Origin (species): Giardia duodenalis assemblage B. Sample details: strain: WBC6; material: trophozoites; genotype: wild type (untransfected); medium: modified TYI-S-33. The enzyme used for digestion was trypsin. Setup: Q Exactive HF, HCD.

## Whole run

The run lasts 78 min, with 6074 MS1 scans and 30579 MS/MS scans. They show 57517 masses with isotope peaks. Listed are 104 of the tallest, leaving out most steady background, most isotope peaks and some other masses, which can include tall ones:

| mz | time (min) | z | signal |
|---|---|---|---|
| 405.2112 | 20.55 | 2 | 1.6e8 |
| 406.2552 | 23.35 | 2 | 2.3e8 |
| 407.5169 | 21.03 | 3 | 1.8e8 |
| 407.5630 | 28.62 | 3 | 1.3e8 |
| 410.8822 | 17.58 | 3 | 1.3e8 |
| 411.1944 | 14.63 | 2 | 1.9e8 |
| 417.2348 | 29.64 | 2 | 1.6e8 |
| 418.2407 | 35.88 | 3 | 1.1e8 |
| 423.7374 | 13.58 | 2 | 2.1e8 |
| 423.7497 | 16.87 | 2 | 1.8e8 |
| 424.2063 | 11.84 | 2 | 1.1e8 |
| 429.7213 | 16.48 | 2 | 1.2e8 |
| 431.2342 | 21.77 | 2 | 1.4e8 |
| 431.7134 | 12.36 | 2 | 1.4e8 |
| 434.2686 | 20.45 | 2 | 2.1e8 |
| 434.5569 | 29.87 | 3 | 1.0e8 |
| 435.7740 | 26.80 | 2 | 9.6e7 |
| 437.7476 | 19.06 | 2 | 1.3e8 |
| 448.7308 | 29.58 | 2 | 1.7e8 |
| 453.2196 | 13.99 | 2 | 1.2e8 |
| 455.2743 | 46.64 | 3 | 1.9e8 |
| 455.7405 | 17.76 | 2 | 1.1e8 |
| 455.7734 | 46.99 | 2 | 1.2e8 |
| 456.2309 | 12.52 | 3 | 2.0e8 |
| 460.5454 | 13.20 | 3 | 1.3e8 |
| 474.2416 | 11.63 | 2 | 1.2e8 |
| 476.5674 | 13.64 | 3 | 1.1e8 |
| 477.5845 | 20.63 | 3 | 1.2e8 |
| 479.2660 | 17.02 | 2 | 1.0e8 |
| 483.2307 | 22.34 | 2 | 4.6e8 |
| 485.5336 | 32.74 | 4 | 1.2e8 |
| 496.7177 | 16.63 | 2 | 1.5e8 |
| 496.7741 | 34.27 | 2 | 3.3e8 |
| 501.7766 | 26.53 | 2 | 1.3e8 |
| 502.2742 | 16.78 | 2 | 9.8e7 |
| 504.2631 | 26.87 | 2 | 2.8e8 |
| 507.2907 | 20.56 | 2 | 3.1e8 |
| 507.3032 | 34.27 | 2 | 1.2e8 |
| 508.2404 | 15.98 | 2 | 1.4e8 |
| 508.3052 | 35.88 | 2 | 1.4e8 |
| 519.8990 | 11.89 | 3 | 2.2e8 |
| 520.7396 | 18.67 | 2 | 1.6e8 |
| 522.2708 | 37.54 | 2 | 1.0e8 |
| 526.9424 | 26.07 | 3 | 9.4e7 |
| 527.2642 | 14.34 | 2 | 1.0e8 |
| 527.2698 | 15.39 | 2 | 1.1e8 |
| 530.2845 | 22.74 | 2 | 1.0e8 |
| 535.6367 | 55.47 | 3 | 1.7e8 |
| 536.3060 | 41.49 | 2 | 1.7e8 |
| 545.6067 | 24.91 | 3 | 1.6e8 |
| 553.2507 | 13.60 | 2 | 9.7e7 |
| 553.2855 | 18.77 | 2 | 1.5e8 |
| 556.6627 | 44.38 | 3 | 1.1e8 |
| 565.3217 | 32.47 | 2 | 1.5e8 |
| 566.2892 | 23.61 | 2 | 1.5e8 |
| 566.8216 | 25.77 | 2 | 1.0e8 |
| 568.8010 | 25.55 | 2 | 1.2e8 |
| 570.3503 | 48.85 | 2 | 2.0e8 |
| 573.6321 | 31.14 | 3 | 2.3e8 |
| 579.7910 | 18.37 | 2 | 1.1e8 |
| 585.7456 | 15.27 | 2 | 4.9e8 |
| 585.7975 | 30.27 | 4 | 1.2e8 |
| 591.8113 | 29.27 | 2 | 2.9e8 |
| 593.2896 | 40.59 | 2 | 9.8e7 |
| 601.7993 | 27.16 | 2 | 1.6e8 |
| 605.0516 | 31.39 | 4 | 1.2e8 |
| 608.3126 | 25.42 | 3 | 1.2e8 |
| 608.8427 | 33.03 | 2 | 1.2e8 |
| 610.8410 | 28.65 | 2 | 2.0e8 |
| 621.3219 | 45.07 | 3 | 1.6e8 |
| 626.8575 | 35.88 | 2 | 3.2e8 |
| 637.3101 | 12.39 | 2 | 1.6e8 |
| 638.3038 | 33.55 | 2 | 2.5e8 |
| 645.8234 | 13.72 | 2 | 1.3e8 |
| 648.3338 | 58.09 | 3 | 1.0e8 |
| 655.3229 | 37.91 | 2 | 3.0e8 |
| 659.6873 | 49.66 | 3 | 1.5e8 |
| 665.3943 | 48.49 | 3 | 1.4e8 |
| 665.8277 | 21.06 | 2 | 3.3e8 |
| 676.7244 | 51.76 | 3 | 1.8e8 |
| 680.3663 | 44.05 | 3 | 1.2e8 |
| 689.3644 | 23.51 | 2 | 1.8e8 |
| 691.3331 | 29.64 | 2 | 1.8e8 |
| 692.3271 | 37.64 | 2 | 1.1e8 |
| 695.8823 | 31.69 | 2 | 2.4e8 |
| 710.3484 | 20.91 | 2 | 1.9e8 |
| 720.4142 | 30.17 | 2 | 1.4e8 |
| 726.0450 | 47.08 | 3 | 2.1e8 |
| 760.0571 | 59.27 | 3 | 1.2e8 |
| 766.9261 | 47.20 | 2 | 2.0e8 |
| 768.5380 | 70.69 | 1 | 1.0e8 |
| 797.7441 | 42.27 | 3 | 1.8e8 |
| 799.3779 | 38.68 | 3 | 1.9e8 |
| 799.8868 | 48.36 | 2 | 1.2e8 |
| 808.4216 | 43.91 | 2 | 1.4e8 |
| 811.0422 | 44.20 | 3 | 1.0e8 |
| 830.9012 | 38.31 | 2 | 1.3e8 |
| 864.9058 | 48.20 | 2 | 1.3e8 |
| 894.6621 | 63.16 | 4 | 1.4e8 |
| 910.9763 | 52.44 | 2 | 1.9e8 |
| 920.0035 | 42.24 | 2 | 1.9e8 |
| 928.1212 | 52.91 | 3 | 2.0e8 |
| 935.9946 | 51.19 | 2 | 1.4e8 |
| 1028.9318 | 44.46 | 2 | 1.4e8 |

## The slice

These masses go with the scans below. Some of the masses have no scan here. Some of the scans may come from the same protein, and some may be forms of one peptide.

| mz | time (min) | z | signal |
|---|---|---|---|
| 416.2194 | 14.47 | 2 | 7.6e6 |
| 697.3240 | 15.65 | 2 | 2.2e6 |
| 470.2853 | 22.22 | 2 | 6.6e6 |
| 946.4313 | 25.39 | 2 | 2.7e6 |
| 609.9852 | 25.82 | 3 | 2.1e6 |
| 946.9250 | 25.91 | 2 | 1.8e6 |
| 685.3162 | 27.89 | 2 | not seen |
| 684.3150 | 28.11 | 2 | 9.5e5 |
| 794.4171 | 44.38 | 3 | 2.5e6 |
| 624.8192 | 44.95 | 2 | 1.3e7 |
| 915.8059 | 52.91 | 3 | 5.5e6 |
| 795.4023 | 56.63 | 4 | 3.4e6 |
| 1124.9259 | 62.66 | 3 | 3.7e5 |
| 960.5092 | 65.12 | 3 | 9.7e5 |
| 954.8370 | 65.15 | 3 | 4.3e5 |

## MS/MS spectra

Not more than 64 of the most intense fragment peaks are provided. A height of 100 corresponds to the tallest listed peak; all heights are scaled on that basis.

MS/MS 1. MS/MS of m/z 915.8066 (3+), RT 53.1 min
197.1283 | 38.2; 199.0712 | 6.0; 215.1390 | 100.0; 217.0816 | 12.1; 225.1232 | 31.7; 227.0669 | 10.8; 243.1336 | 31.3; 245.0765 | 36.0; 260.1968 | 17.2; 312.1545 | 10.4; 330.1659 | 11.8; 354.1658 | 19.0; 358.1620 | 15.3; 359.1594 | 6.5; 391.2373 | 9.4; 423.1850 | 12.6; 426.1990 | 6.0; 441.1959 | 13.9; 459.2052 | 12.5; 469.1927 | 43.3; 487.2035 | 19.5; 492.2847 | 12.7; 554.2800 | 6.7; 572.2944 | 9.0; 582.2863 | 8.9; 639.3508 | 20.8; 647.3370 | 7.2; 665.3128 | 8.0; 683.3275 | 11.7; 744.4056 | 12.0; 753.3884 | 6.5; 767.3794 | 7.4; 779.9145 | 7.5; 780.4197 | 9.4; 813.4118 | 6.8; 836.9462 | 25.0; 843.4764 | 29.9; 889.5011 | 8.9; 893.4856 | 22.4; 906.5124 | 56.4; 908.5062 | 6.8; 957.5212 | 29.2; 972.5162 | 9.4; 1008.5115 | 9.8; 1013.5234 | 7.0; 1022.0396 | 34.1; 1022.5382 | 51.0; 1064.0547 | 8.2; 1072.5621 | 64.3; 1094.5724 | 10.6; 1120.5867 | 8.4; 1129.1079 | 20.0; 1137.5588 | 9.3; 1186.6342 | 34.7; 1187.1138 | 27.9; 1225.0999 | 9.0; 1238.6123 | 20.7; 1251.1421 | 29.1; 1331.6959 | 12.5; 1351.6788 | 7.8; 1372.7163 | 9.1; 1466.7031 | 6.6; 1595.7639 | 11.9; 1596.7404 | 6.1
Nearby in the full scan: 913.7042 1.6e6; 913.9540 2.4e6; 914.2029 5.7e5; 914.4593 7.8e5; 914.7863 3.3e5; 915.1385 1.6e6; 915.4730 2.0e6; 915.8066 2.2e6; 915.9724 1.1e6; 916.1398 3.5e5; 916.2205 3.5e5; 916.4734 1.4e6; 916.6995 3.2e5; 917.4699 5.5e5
Best hit: EIEDLTEQLNARPNVDPAVFTMLK via the M+2 peak (99%)
Matched peaks: 215.14 a2, 217.08 int ED-CO, 225.12 b2-H2O, 227.07 int ED-H2O, 243.13 b2, 245.08 int ED, 260.20 y2, 312.15 int VDP, 330.17 int DLT, 354.17 b3-H2O, 358.16 int IED, 391.24 y3, 426.20 int PNVD, 459.21 a4, 469.19 b4-H2O, 487.20 b4, 492.28 y4, 639.35 y5, 683.33 b6-H2O, 744.41 y13++, 836.95 y15++, 893.49 y16++, 906.51 y8, 957.52 y17++, 1013.52 y18-NH3++, 1022.04 y18++, 1022.54 y18++ isotope, 1064.05 y19-NH3++, 1072.56 y19++, 1129.11 y20++, 1251.14 y22++, 1331.70 y12

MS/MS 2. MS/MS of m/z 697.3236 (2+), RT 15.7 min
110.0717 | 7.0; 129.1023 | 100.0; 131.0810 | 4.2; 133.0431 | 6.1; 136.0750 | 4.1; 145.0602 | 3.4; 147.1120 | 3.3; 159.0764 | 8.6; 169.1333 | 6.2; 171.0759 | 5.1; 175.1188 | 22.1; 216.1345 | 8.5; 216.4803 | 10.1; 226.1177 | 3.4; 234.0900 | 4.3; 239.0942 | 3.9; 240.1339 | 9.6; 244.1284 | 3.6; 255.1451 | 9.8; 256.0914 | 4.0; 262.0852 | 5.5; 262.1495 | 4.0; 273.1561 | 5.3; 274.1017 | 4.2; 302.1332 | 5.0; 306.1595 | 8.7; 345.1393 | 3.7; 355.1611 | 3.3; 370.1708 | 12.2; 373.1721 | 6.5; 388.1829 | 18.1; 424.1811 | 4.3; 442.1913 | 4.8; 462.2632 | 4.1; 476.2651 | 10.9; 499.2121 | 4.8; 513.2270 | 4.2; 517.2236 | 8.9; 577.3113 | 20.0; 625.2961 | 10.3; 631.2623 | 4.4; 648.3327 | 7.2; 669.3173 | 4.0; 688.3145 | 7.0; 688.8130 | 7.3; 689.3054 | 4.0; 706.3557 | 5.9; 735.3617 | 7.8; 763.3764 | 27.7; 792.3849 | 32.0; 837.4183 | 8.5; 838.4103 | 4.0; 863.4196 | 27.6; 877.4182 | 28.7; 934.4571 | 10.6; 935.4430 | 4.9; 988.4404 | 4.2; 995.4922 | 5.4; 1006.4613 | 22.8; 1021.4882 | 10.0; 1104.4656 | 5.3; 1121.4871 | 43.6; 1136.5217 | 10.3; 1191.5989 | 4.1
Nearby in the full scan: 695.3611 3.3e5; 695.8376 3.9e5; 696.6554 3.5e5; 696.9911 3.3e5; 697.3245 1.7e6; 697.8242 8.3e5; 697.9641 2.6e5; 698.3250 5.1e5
Best hit: GSKDENGETGLMR (99%)
Matched peaks: 131.08 int TG-CO, 145.06 b2, 159.08 int TG, 175.12 y1, 216.13 int SK, 244.13 int KD, 255.15 b3-H2O, 273.16 b3, 306.16 y2, 345.14 int GETG, 355.16 int KDE-H2O, 370.17 b4-H2O, 373.17 int KDE, 388.18 b4, 476.27 y4, 499.21 b5-H2O, 517.22 b5, 577.31 y5, 625.30 y11++, 631.26 b6, 688.31 p-H2O++, 688.81 p-NH3++, 706.36 y6, 763.38 y7, 877.42 y8, 1006.46 y9, 1104.47 y10-NH3, 1121.49 y10

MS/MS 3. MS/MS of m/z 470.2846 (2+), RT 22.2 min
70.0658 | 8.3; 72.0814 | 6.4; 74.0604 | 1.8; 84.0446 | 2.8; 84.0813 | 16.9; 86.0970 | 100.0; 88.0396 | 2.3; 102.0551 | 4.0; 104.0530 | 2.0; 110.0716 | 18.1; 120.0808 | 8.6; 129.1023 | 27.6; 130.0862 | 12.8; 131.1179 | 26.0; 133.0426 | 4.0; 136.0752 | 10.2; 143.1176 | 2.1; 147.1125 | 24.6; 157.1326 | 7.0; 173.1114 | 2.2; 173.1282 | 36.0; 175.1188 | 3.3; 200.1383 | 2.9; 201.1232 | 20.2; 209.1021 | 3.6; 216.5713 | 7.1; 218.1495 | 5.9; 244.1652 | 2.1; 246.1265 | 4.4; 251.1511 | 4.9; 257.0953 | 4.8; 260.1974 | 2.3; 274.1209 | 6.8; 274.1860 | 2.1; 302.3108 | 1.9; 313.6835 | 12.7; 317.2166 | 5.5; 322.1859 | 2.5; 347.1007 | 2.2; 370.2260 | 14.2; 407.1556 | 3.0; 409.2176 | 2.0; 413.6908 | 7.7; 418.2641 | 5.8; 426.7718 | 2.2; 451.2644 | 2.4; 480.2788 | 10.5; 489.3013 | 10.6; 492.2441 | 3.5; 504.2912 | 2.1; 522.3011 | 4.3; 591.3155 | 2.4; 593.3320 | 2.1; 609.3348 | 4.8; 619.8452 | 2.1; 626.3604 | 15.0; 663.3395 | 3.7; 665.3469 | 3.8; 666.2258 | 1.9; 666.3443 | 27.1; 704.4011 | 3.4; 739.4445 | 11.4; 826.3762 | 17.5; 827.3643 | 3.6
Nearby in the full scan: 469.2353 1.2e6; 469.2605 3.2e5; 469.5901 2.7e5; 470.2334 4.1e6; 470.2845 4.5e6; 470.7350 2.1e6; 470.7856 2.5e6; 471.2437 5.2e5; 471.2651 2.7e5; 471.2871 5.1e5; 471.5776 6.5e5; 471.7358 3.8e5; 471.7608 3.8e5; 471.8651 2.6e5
Best hit: SLLHASLAK (99%)
Matched peaks: 84.08 K-NH3 immonium, 86.10 L/I immonium, 110.07 H immonium, 129.10 y1-H2O, 130.09 y1-NH3, 147.11 y1, 173.13 a2, 200.14 y2-H2O, 201.12 b2, 209.10 int HA, 218.15 y2, 251.15 int LH, 313.68 y6++, 322.19 int LHA, 370.23 y7++, 409.22 int LHAS, 418.26 y4, 426.77 y8++, 451.26 b4, 489.30 y5, 504.29 b5-H2O, 522.30 b5, 609.33 b6, 626.36 y6, 704.40 b7-H2O, 739.44 y7
Probably mixed in: LC(cam)GEYGLK, charge 2, m/z 470.23; its peaks: 260.20 y2, 274.12 b2, 317.22 y3, 480.28 y4, 666.34 y6, 826.38 y7

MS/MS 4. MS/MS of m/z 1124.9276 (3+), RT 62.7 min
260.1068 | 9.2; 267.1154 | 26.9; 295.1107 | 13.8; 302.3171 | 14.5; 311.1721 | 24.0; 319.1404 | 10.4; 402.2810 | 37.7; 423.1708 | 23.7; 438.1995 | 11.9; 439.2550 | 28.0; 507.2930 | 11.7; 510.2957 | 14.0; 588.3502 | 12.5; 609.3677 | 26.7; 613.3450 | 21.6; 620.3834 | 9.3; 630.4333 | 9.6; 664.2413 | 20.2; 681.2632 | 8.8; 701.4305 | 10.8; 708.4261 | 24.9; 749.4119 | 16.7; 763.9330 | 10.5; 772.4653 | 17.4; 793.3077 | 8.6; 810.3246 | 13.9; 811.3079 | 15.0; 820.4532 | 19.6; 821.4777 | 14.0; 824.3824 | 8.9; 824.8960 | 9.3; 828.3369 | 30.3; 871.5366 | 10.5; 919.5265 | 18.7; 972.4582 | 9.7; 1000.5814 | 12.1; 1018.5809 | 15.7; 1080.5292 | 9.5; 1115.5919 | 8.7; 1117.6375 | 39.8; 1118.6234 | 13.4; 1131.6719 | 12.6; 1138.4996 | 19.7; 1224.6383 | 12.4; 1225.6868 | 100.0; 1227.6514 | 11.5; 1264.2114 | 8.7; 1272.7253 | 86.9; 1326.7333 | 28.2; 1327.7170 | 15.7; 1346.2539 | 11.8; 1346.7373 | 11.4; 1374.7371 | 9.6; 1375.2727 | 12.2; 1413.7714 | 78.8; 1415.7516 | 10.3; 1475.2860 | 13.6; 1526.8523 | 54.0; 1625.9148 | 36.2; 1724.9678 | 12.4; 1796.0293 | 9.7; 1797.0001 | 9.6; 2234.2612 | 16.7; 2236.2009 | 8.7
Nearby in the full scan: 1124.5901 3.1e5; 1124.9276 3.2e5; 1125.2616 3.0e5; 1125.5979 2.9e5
Best hit: no reliable match

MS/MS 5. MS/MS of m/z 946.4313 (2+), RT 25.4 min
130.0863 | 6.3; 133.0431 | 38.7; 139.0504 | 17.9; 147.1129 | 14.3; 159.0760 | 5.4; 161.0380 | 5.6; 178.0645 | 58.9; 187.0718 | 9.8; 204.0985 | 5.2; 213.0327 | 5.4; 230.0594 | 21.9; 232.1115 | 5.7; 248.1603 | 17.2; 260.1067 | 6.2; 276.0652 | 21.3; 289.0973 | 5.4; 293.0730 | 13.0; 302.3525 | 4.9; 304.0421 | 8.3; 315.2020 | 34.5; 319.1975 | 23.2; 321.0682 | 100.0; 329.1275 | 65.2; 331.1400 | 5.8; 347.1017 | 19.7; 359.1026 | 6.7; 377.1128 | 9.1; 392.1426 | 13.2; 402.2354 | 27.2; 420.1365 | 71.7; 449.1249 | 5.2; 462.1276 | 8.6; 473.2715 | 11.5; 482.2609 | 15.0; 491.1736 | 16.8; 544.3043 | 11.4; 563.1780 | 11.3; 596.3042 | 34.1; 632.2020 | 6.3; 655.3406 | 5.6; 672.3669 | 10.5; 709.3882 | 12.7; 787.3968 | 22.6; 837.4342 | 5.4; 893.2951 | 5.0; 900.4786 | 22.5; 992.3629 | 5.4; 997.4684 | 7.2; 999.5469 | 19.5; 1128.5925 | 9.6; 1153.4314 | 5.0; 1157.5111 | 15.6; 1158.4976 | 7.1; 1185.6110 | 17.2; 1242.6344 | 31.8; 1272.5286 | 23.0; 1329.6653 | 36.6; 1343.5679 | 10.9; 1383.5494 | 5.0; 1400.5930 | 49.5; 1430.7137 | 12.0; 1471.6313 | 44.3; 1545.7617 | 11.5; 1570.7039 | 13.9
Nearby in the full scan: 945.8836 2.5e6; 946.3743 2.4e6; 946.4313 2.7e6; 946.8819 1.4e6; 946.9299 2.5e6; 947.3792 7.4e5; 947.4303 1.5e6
Best hit: DAC(cam)DTSGGEVIDQAASPAK (90%)
Matched peaks: 130.09 y1-NH3, 133.04 C(cam) immonium, 147.11 y1, 159.08 a2, 187.07 b2, 315.20 y3, 347.10 b3, 359.10 int C(cam)DT-H2O, 377.11 int C(cam)DT, 402.24 y4, 462.13 b4, 473.27 y5, 544.30 y6, 563.18 b5, 632.20 b6-H2O, 655.34 y7-NH3, 672.37 y7, 787.40 y8, 893.30 b9, 900.48 y9, 992.36 b10, 999.55 y10, 1128.59 y11, 1185.61 y12, 1242.63 y13, 1329.67 y14, 1430.71 y15

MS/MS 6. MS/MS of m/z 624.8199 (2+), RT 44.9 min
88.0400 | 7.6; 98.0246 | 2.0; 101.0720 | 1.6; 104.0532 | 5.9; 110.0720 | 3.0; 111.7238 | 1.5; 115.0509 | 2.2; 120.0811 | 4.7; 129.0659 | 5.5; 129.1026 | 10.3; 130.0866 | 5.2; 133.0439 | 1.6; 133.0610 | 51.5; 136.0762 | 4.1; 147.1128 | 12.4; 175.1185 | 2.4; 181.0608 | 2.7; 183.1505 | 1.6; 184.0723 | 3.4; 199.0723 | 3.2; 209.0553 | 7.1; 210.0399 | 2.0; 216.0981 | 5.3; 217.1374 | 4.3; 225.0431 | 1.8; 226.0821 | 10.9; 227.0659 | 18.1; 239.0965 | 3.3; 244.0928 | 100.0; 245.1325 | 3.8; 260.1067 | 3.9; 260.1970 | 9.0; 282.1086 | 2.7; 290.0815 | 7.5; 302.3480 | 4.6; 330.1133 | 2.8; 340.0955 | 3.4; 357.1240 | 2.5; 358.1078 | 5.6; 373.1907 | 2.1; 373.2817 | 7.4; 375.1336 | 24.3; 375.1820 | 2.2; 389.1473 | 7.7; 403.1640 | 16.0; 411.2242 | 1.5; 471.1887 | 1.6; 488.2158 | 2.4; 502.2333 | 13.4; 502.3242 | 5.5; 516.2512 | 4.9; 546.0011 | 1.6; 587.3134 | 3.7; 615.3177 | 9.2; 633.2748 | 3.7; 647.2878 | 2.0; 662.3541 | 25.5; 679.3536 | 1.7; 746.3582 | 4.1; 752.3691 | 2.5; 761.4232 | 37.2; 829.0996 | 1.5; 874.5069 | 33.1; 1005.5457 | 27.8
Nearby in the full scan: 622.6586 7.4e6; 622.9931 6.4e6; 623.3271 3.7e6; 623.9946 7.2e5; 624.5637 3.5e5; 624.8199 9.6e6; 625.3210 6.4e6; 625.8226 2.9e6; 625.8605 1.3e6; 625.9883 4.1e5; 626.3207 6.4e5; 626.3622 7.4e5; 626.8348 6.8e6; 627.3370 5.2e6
Best hit: DQMLVC(cam)ELIK (99%)
Matched peaks: 88.04 a1, 101.07 Q immonium, 104.05 M immonium, 129.10 y1-H2O, 130.09 y1-NH3, 133.04 C(cam) immonium, 147.11 y1, 216.10 a2, 217.14 int ML-CO, 226.08 b2-H2O, 227.07 b2-NH3, 244.09 b2, 245.13 int ML, 260.11 int QM, 260.20 y2, 290.08 int C(cam)E, 357.12 b3-H2O, 358.11 b3-NH3, 373.19 int QML, 373.28 y3, 375.13 b3, 389.15 int VC(cam)E, 403.16 int C(cam)EL, 471.19 b4-NH3, 488.22 b4, 502.23 int LVC(cam)E, 502.32 y4, 516.25 int C(cam)ELI, 662.35 y5, 761.42 y6, 874.51 y7, 1005.55 y8

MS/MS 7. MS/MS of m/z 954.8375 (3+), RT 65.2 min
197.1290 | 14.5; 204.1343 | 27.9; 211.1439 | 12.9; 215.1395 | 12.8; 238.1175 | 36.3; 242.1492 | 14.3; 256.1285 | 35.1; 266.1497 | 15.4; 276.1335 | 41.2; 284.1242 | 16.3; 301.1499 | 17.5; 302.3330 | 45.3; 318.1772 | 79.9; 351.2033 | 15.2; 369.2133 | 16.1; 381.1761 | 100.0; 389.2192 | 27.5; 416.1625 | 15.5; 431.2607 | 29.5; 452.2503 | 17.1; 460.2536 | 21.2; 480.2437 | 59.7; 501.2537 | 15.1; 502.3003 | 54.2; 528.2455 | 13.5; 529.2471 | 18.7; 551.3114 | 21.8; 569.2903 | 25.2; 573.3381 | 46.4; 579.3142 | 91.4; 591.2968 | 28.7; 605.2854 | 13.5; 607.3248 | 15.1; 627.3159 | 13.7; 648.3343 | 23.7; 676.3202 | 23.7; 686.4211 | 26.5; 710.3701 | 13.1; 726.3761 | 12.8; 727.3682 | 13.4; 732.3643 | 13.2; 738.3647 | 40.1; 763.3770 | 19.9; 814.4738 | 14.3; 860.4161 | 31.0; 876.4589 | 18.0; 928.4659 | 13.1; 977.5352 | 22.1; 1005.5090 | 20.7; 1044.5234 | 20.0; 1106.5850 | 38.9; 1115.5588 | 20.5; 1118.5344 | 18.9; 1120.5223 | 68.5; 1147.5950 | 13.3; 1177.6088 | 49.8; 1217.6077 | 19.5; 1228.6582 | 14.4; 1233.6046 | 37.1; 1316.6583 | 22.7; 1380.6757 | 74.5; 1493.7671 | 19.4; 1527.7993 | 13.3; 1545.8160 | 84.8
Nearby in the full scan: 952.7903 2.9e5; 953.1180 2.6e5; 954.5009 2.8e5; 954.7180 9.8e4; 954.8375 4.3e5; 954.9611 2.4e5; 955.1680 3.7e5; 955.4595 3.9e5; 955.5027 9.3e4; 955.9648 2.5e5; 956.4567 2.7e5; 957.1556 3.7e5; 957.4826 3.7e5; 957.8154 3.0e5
Best hit: FQLAMFPPADVVPGTLAEYQLAAINGK via the M+1 peak (99%)
Matched peaks: 204.13 y2, 238.12 int PGT-H2O, 256.13 int PGT, 266.15 int PPA, 276.13 b2, 284.12 int PAD, 301.15 y3-NH3, 318.18 y3, 369.21 int PGTL, 381.18 int PPAD, 389.22 b3, 431.26 y4, 460.25 b4, 480.24 int PPADV, 502.30 y5, 569.29 int PGTLAE, 573.34 y6, 579.31 int PPADVV, 591.30 b5, 686.42 y7, 710.37 a6, 738.36 b6, 814.47 y8, 977.54 y9, 1106.59 y10, 1118.53 b10, 1177.61 y11, 1217.61 b11, 1316.66 b12, 1527.80 y15-H2O, 1545.82 y15

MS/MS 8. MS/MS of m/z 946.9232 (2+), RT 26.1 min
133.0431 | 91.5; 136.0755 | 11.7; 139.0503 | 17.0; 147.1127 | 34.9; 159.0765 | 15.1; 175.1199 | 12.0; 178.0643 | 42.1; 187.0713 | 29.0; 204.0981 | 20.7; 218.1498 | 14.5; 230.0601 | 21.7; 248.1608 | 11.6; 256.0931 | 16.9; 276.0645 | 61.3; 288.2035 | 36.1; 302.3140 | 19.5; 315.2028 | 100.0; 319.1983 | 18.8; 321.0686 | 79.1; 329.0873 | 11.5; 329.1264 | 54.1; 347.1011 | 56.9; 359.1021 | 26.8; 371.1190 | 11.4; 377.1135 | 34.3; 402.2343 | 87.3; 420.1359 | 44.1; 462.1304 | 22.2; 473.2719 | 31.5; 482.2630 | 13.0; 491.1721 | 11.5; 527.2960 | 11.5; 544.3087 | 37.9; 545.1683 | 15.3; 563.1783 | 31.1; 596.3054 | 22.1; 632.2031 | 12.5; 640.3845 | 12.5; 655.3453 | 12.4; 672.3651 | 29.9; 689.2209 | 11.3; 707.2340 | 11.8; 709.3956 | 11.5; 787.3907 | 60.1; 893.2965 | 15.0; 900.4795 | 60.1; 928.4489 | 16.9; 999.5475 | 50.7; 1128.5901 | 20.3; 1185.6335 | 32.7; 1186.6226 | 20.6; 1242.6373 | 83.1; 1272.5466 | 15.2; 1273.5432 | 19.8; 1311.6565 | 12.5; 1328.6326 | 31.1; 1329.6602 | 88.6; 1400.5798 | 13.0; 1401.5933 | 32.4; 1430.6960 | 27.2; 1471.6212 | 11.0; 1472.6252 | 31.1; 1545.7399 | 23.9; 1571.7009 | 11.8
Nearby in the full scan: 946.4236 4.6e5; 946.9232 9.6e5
Best hit: DAC(cam)DTSGGEVIDQAASPAK via the M+1 peak (99%)
Matched peaks: 133.04 C(cam) immonium, 147.11 y1, 159.08 a2, 187.07 b2, 218.15 y2, 276.06 int C(cam)D, 315.20 y3, 329.09 b3-H2O, 347.10 b3, 359.10 int C(cam)DT-H2O, 377.11 int C(cam)DT, 402.23 y4, 462.13 b4, 473.27 y5, 544.31 y6, 545.17 b5-H2O, 563.18 b5, 632.20 b6-H2O, 655.35 y7-NH3, 672.37 y7, 689.22 b7-H2O, 707.23 b7, 787.39 y8, 893.30 b9, 900.48 y9, 999.55 y10, 1128.59 y11, 1242.64 y13, 1311.66 y14-H2O, 1329.66 y14, 1430.70 y15, 1545.74 y16

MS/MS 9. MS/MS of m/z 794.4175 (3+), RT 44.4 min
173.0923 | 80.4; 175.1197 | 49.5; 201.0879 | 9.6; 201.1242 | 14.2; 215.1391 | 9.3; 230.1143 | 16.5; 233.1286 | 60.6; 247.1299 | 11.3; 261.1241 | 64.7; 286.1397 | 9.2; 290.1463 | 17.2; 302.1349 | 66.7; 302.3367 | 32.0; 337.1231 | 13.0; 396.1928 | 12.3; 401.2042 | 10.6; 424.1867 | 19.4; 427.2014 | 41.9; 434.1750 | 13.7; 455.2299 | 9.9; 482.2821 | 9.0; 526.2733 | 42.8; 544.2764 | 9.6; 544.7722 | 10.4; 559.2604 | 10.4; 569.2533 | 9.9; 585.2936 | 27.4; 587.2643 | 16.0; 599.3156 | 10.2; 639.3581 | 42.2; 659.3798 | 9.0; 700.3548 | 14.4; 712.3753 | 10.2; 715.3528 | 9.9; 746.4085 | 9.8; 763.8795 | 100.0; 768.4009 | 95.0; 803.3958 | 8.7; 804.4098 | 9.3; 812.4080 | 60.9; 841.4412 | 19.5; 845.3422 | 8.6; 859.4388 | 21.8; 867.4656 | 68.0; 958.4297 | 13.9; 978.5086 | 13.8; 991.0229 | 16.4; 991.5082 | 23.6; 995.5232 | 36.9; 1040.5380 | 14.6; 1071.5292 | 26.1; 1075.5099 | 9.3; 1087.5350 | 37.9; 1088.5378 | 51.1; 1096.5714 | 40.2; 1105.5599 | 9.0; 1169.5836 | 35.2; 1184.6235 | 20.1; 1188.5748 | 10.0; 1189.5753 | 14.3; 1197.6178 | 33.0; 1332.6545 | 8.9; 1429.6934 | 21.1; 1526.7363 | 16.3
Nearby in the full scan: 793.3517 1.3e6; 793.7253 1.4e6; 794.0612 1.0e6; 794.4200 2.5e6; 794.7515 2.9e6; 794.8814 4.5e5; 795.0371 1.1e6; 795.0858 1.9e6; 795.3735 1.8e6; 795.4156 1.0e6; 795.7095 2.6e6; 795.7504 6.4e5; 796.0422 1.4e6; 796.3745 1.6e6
Best hit: TAEVDALKNELTTQVELVHDR (99%)
Matched peaks: 173.09 b2, 175.12 y1, 201.09 int AE, 215.14 int LT, 230.11 int TQ, 286.14 int VDA, 290.15 y2, 302.13 b3, 401.20 b4, 427.20 y3, 526.27 y4, 569.25 b6-H2O, 587.26 b6, 599.32 y10++, 639.36 y5, 700.35 b7, 768.40 y6, 841.44 y14++, 867.47 y7, 978.51 y8-NH3, 991.02 y17++, 995.52 y8, 1040.54 y18++, 1071.53 b10, 1096.57 y9, 1184.62 b11, 1197.62 y10

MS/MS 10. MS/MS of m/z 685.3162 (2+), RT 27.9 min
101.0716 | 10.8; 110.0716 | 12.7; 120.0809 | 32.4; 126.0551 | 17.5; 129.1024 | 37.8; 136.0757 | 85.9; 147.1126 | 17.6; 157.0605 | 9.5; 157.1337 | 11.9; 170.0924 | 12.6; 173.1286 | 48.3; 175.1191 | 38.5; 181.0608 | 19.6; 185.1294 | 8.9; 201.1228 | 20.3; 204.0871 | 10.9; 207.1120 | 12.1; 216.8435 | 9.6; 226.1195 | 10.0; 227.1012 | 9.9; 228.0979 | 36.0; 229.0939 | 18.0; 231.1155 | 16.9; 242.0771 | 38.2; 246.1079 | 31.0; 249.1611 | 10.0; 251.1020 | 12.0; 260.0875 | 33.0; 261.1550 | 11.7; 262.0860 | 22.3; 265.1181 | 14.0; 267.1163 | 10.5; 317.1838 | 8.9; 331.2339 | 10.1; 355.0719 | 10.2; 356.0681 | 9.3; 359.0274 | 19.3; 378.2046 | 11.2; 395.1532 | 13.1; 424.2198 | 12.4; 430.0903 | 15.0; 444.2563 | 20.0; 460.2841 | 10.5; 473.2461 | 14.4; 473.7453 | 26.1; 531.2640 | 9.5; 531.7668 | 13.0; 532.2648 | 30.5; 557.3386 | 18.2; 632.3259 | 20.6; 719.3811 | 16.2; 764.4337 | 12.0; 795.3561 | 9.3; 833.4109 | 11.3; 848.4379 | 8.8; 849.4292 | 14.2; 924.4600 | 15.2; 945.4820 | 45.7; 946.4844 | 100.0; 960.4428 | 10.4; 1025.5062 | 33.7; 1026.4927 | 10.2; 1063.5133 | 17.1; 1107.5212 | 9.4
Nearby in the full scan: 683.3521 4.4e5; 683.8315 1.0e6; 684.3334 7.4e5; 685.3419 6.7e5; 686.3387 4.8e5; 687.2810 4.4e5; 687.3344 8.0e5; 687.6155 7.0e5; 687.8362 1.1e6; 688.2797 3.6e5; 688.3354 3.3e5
Best hit: GSDYPEC(cam)VSVVR via the M+2 peak (99%)
Matched peaks: 136.08 Y immonium, 175.12 y1, 242.08 b3-H2O, 260.09 b3, 460.28 y4, 473.25 y8++, 473.75 y8++ isotope, 719.38 y6, 848.44 y7, 945.48 y8, 946.48 y8 isotope

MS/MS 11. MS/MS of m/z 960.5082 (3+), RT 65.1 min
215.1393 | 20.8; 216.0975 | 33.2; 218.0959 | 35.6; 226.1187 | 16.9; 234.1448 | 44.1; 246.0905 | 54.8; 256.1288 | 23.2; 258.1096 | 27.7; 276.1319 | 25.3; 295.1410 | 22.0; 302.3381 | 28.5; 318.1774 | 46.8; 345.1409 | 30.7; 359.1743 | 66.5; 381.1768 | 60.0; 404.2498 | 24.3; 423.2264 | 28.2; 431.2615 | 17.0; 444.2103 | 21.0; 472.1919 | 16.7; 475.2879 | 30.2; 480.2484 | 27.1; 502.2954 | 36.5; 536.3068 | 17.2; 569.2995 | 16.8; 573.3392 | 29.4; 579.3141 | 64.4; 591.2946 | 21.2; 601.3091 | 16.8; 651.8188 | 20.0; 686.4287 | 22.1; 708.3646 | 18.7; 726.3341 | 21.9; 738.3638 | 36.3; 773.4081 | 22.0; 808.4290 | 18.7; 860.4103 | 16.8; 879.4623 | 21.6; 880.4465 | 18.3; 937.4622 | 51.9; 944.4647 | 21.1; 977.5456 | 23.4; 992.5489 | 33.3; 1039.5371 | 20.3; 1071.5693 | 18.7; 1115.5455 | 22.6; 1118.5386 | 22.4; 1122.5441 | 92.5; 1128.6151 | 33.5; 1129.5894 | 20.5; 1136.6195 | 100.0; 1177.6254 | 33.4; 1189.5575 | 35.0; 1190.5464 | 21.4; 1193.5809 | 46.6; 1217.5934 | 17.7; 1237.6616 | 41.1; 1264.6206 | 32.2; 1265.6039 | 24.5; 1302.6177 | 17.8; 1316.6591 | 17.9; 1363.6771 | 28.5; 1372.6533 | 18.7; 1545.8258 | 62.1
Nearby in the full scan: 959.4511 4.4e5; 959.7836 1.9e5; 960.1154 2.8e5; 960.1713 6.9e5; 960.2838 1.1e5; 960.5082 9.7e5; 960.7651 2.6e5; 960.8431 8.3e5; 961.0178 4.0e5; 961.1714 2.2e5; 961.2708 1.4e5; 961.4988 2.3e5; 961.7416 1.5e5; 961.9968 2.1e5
Best hit: FQLAMFPPADVVP(ox)GTLAEYQLAAINGK via the M+2 peak (60%); else FQLAM(ox)FPPADVVPGTLAEYQLAAINGK via the M+2 peak (10%); else FQLAMFP(ox)PADVVPGTLAEYQLAAINGK via the M+2 peak (10%); else FQLAMFPP(ox)ADVVPGTLAEYQLAAINGK via the M+2 peak (10%)
Matched peaks for the leading candidate: 276.13 b2, 318.18 y3, 431.26 y4, 502.30 y5, 573.34 y6, 591.29 b5, 686.43 y7, 738.36 b6, 977.55 y9, 1118.54 b10, 1177.63 y11, 1217.59 b11, 1316.66 b12

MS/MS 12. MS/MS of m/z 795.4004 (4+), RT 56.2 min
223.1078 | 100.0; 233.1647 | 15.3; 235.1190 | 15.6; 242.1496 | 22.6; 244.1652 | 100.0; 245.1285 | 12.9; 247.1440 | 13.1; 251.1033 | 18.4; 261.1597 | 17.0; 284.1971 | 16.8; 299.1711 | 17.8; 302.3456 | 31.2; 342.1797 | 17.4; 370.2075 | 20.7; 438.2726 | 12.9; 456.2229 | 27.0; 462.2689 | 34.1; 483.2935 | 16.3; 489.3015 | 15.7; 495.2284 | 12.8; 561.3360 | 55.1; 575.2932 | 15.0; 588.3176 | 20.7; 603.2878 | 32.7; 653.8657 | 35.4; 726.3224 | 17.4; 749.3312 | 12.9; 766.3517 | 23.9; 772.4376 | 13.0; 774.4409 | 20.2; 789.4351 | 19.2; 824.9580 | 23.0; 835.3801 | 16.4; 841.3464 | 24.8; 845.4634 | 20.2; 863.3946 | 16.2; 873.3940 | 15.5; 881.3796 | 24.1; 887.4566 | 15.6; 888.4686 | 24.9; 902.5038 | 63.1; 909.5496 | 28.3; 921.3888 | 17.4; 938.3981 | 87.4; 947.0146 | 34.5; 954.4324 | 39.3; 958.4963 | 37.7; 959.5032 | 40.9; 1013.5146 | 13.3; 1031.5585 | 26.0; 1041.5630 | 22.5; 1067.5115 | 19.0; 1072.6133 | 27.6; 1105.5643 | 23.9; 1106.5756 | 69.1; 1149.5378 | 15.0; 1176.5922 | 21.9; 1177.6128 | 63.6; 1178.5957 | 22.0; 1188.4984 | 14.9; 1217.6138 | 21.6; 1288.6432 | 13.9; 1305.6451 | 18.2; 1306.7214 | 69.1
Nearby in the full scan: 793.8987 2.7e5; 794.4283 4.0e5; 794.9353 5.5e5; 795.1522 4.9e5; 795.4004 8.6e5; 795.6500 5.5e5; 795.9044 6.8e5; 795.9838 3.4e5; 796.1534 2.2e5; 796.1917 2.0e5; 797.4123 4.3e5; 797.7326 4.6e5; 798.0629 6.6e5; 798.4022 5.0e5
Best hit: SYPPFNFYDGPPFATGLPHYGHLLAGTIK via the M+1 peak (90%)
Matched peaks: 223.11 a2, 242.15 int LAG, 251.10 b2, 342.18 int PPF, 456.22 int PPFN, 489.30 y5, 603.29 int PPFNF, 653.87 y12++, 766.35 int PPFNFY, 789.44 y15++, 824.96 y16++, 835.38 b7-H2O, 909.55 y9, 947.01 y18++, 1072.61 y10, 1188.50 b10, 1306.72 y12

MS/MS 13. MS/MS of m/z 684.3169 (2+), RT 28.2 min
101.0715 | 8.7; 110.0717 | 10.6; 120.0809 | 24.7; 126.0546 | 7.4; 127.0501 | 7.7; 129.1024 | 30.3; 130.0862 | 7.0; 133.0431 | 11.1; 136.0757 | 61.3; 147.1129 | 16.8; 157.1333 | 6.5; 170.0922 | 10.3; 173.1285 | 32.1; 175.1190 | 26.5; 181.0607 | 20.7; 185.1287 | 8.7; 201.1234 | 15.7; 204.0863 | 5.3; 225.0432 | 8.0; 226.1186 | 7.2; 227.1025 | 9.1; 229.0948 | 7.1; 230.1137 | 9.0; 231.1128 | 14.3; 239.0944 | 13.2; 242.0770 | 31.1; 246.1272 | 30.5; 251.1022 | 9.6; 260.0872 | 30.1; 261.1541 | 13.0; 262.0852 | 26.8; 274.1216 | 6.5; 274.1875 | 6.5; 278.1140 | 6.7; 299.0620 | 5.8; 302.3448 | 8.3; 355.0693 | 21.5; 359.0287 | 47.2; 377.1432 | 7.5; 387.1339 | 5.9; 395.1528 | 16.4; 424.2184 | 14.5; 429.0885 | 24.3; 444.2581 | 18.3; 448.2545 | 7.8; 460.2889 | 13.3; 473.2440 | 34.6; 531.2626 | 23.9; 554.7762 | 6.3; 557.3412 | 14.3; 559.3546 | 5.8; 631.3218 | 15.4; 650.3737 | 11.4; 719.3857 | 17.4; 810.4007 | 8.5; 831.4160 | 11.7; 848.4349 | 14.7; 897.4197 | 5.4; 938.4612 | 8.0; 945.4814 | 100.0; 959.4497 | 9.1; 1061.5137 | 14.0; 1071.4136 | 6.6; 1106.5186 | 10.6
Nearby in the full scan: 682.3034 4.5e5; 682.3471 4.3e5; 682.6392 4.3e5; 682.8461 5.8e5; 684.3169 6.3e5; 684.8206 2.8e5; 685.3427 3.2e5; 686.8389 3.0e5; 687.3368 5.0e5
Best hit: GSDYPEC(cam)VSVVR (99%)
Matched peaks: 127.05 b2-H2O, 133.04 C(cam) immonium, 136.08 Y immonium, 175.12 y1, 242.08 b3-H2O, 260.09 b3, 274.19 y2, 387.13 int PEC(cam), 460.29 y4, 473.24 y8++, 554.78 y9++, 559.35 y5, 719.39 y6, 848.43 y7, 945.48 y8

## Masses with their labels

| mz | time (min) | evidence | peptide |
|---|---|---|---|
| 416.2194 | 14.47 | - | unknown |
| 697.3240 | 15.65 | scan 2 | GSKDENGETGLMR |
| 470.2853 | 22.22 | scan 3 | SLLHASLAK |
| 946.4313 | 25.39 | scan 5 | DAC(cam)DTSGGEVIDQAASPAK |
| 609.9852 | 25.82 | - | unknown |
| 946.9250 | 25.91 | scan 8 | DAC(cam)DTSGGEVIDQAASPAK via the M+1 peak |
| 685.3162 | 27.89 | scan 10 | GSDYPEC(cam)VSVVR via the M+2 peak |
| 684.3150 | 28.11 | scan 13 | GSDYPEC(cam)VSVVR |
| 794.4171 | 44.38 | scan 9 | TAEVDALKNELTTQVELVHDR |
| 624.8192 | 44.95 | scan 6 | DQMLVC(cam)ELIK |
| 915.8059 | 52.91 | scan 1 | EIEDLTEQLNARPNVDPAVFTMLK via the M+2 peak |
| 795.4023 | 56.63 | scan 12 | SYPPFNFYDGPPFATGLPHYGHLLAGTIK via the M+1 peak |
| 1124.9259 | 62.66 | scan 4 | unknown |
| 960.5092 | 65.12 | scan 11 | FQLAMFPPADVVP(ox)GTLAEYQLAAINGK via the M+2 peak (site uncertain) |
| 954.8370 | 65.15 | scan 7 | FQLAMFPPADVVPGTLAEYQLAAINGK via the M+1 peak |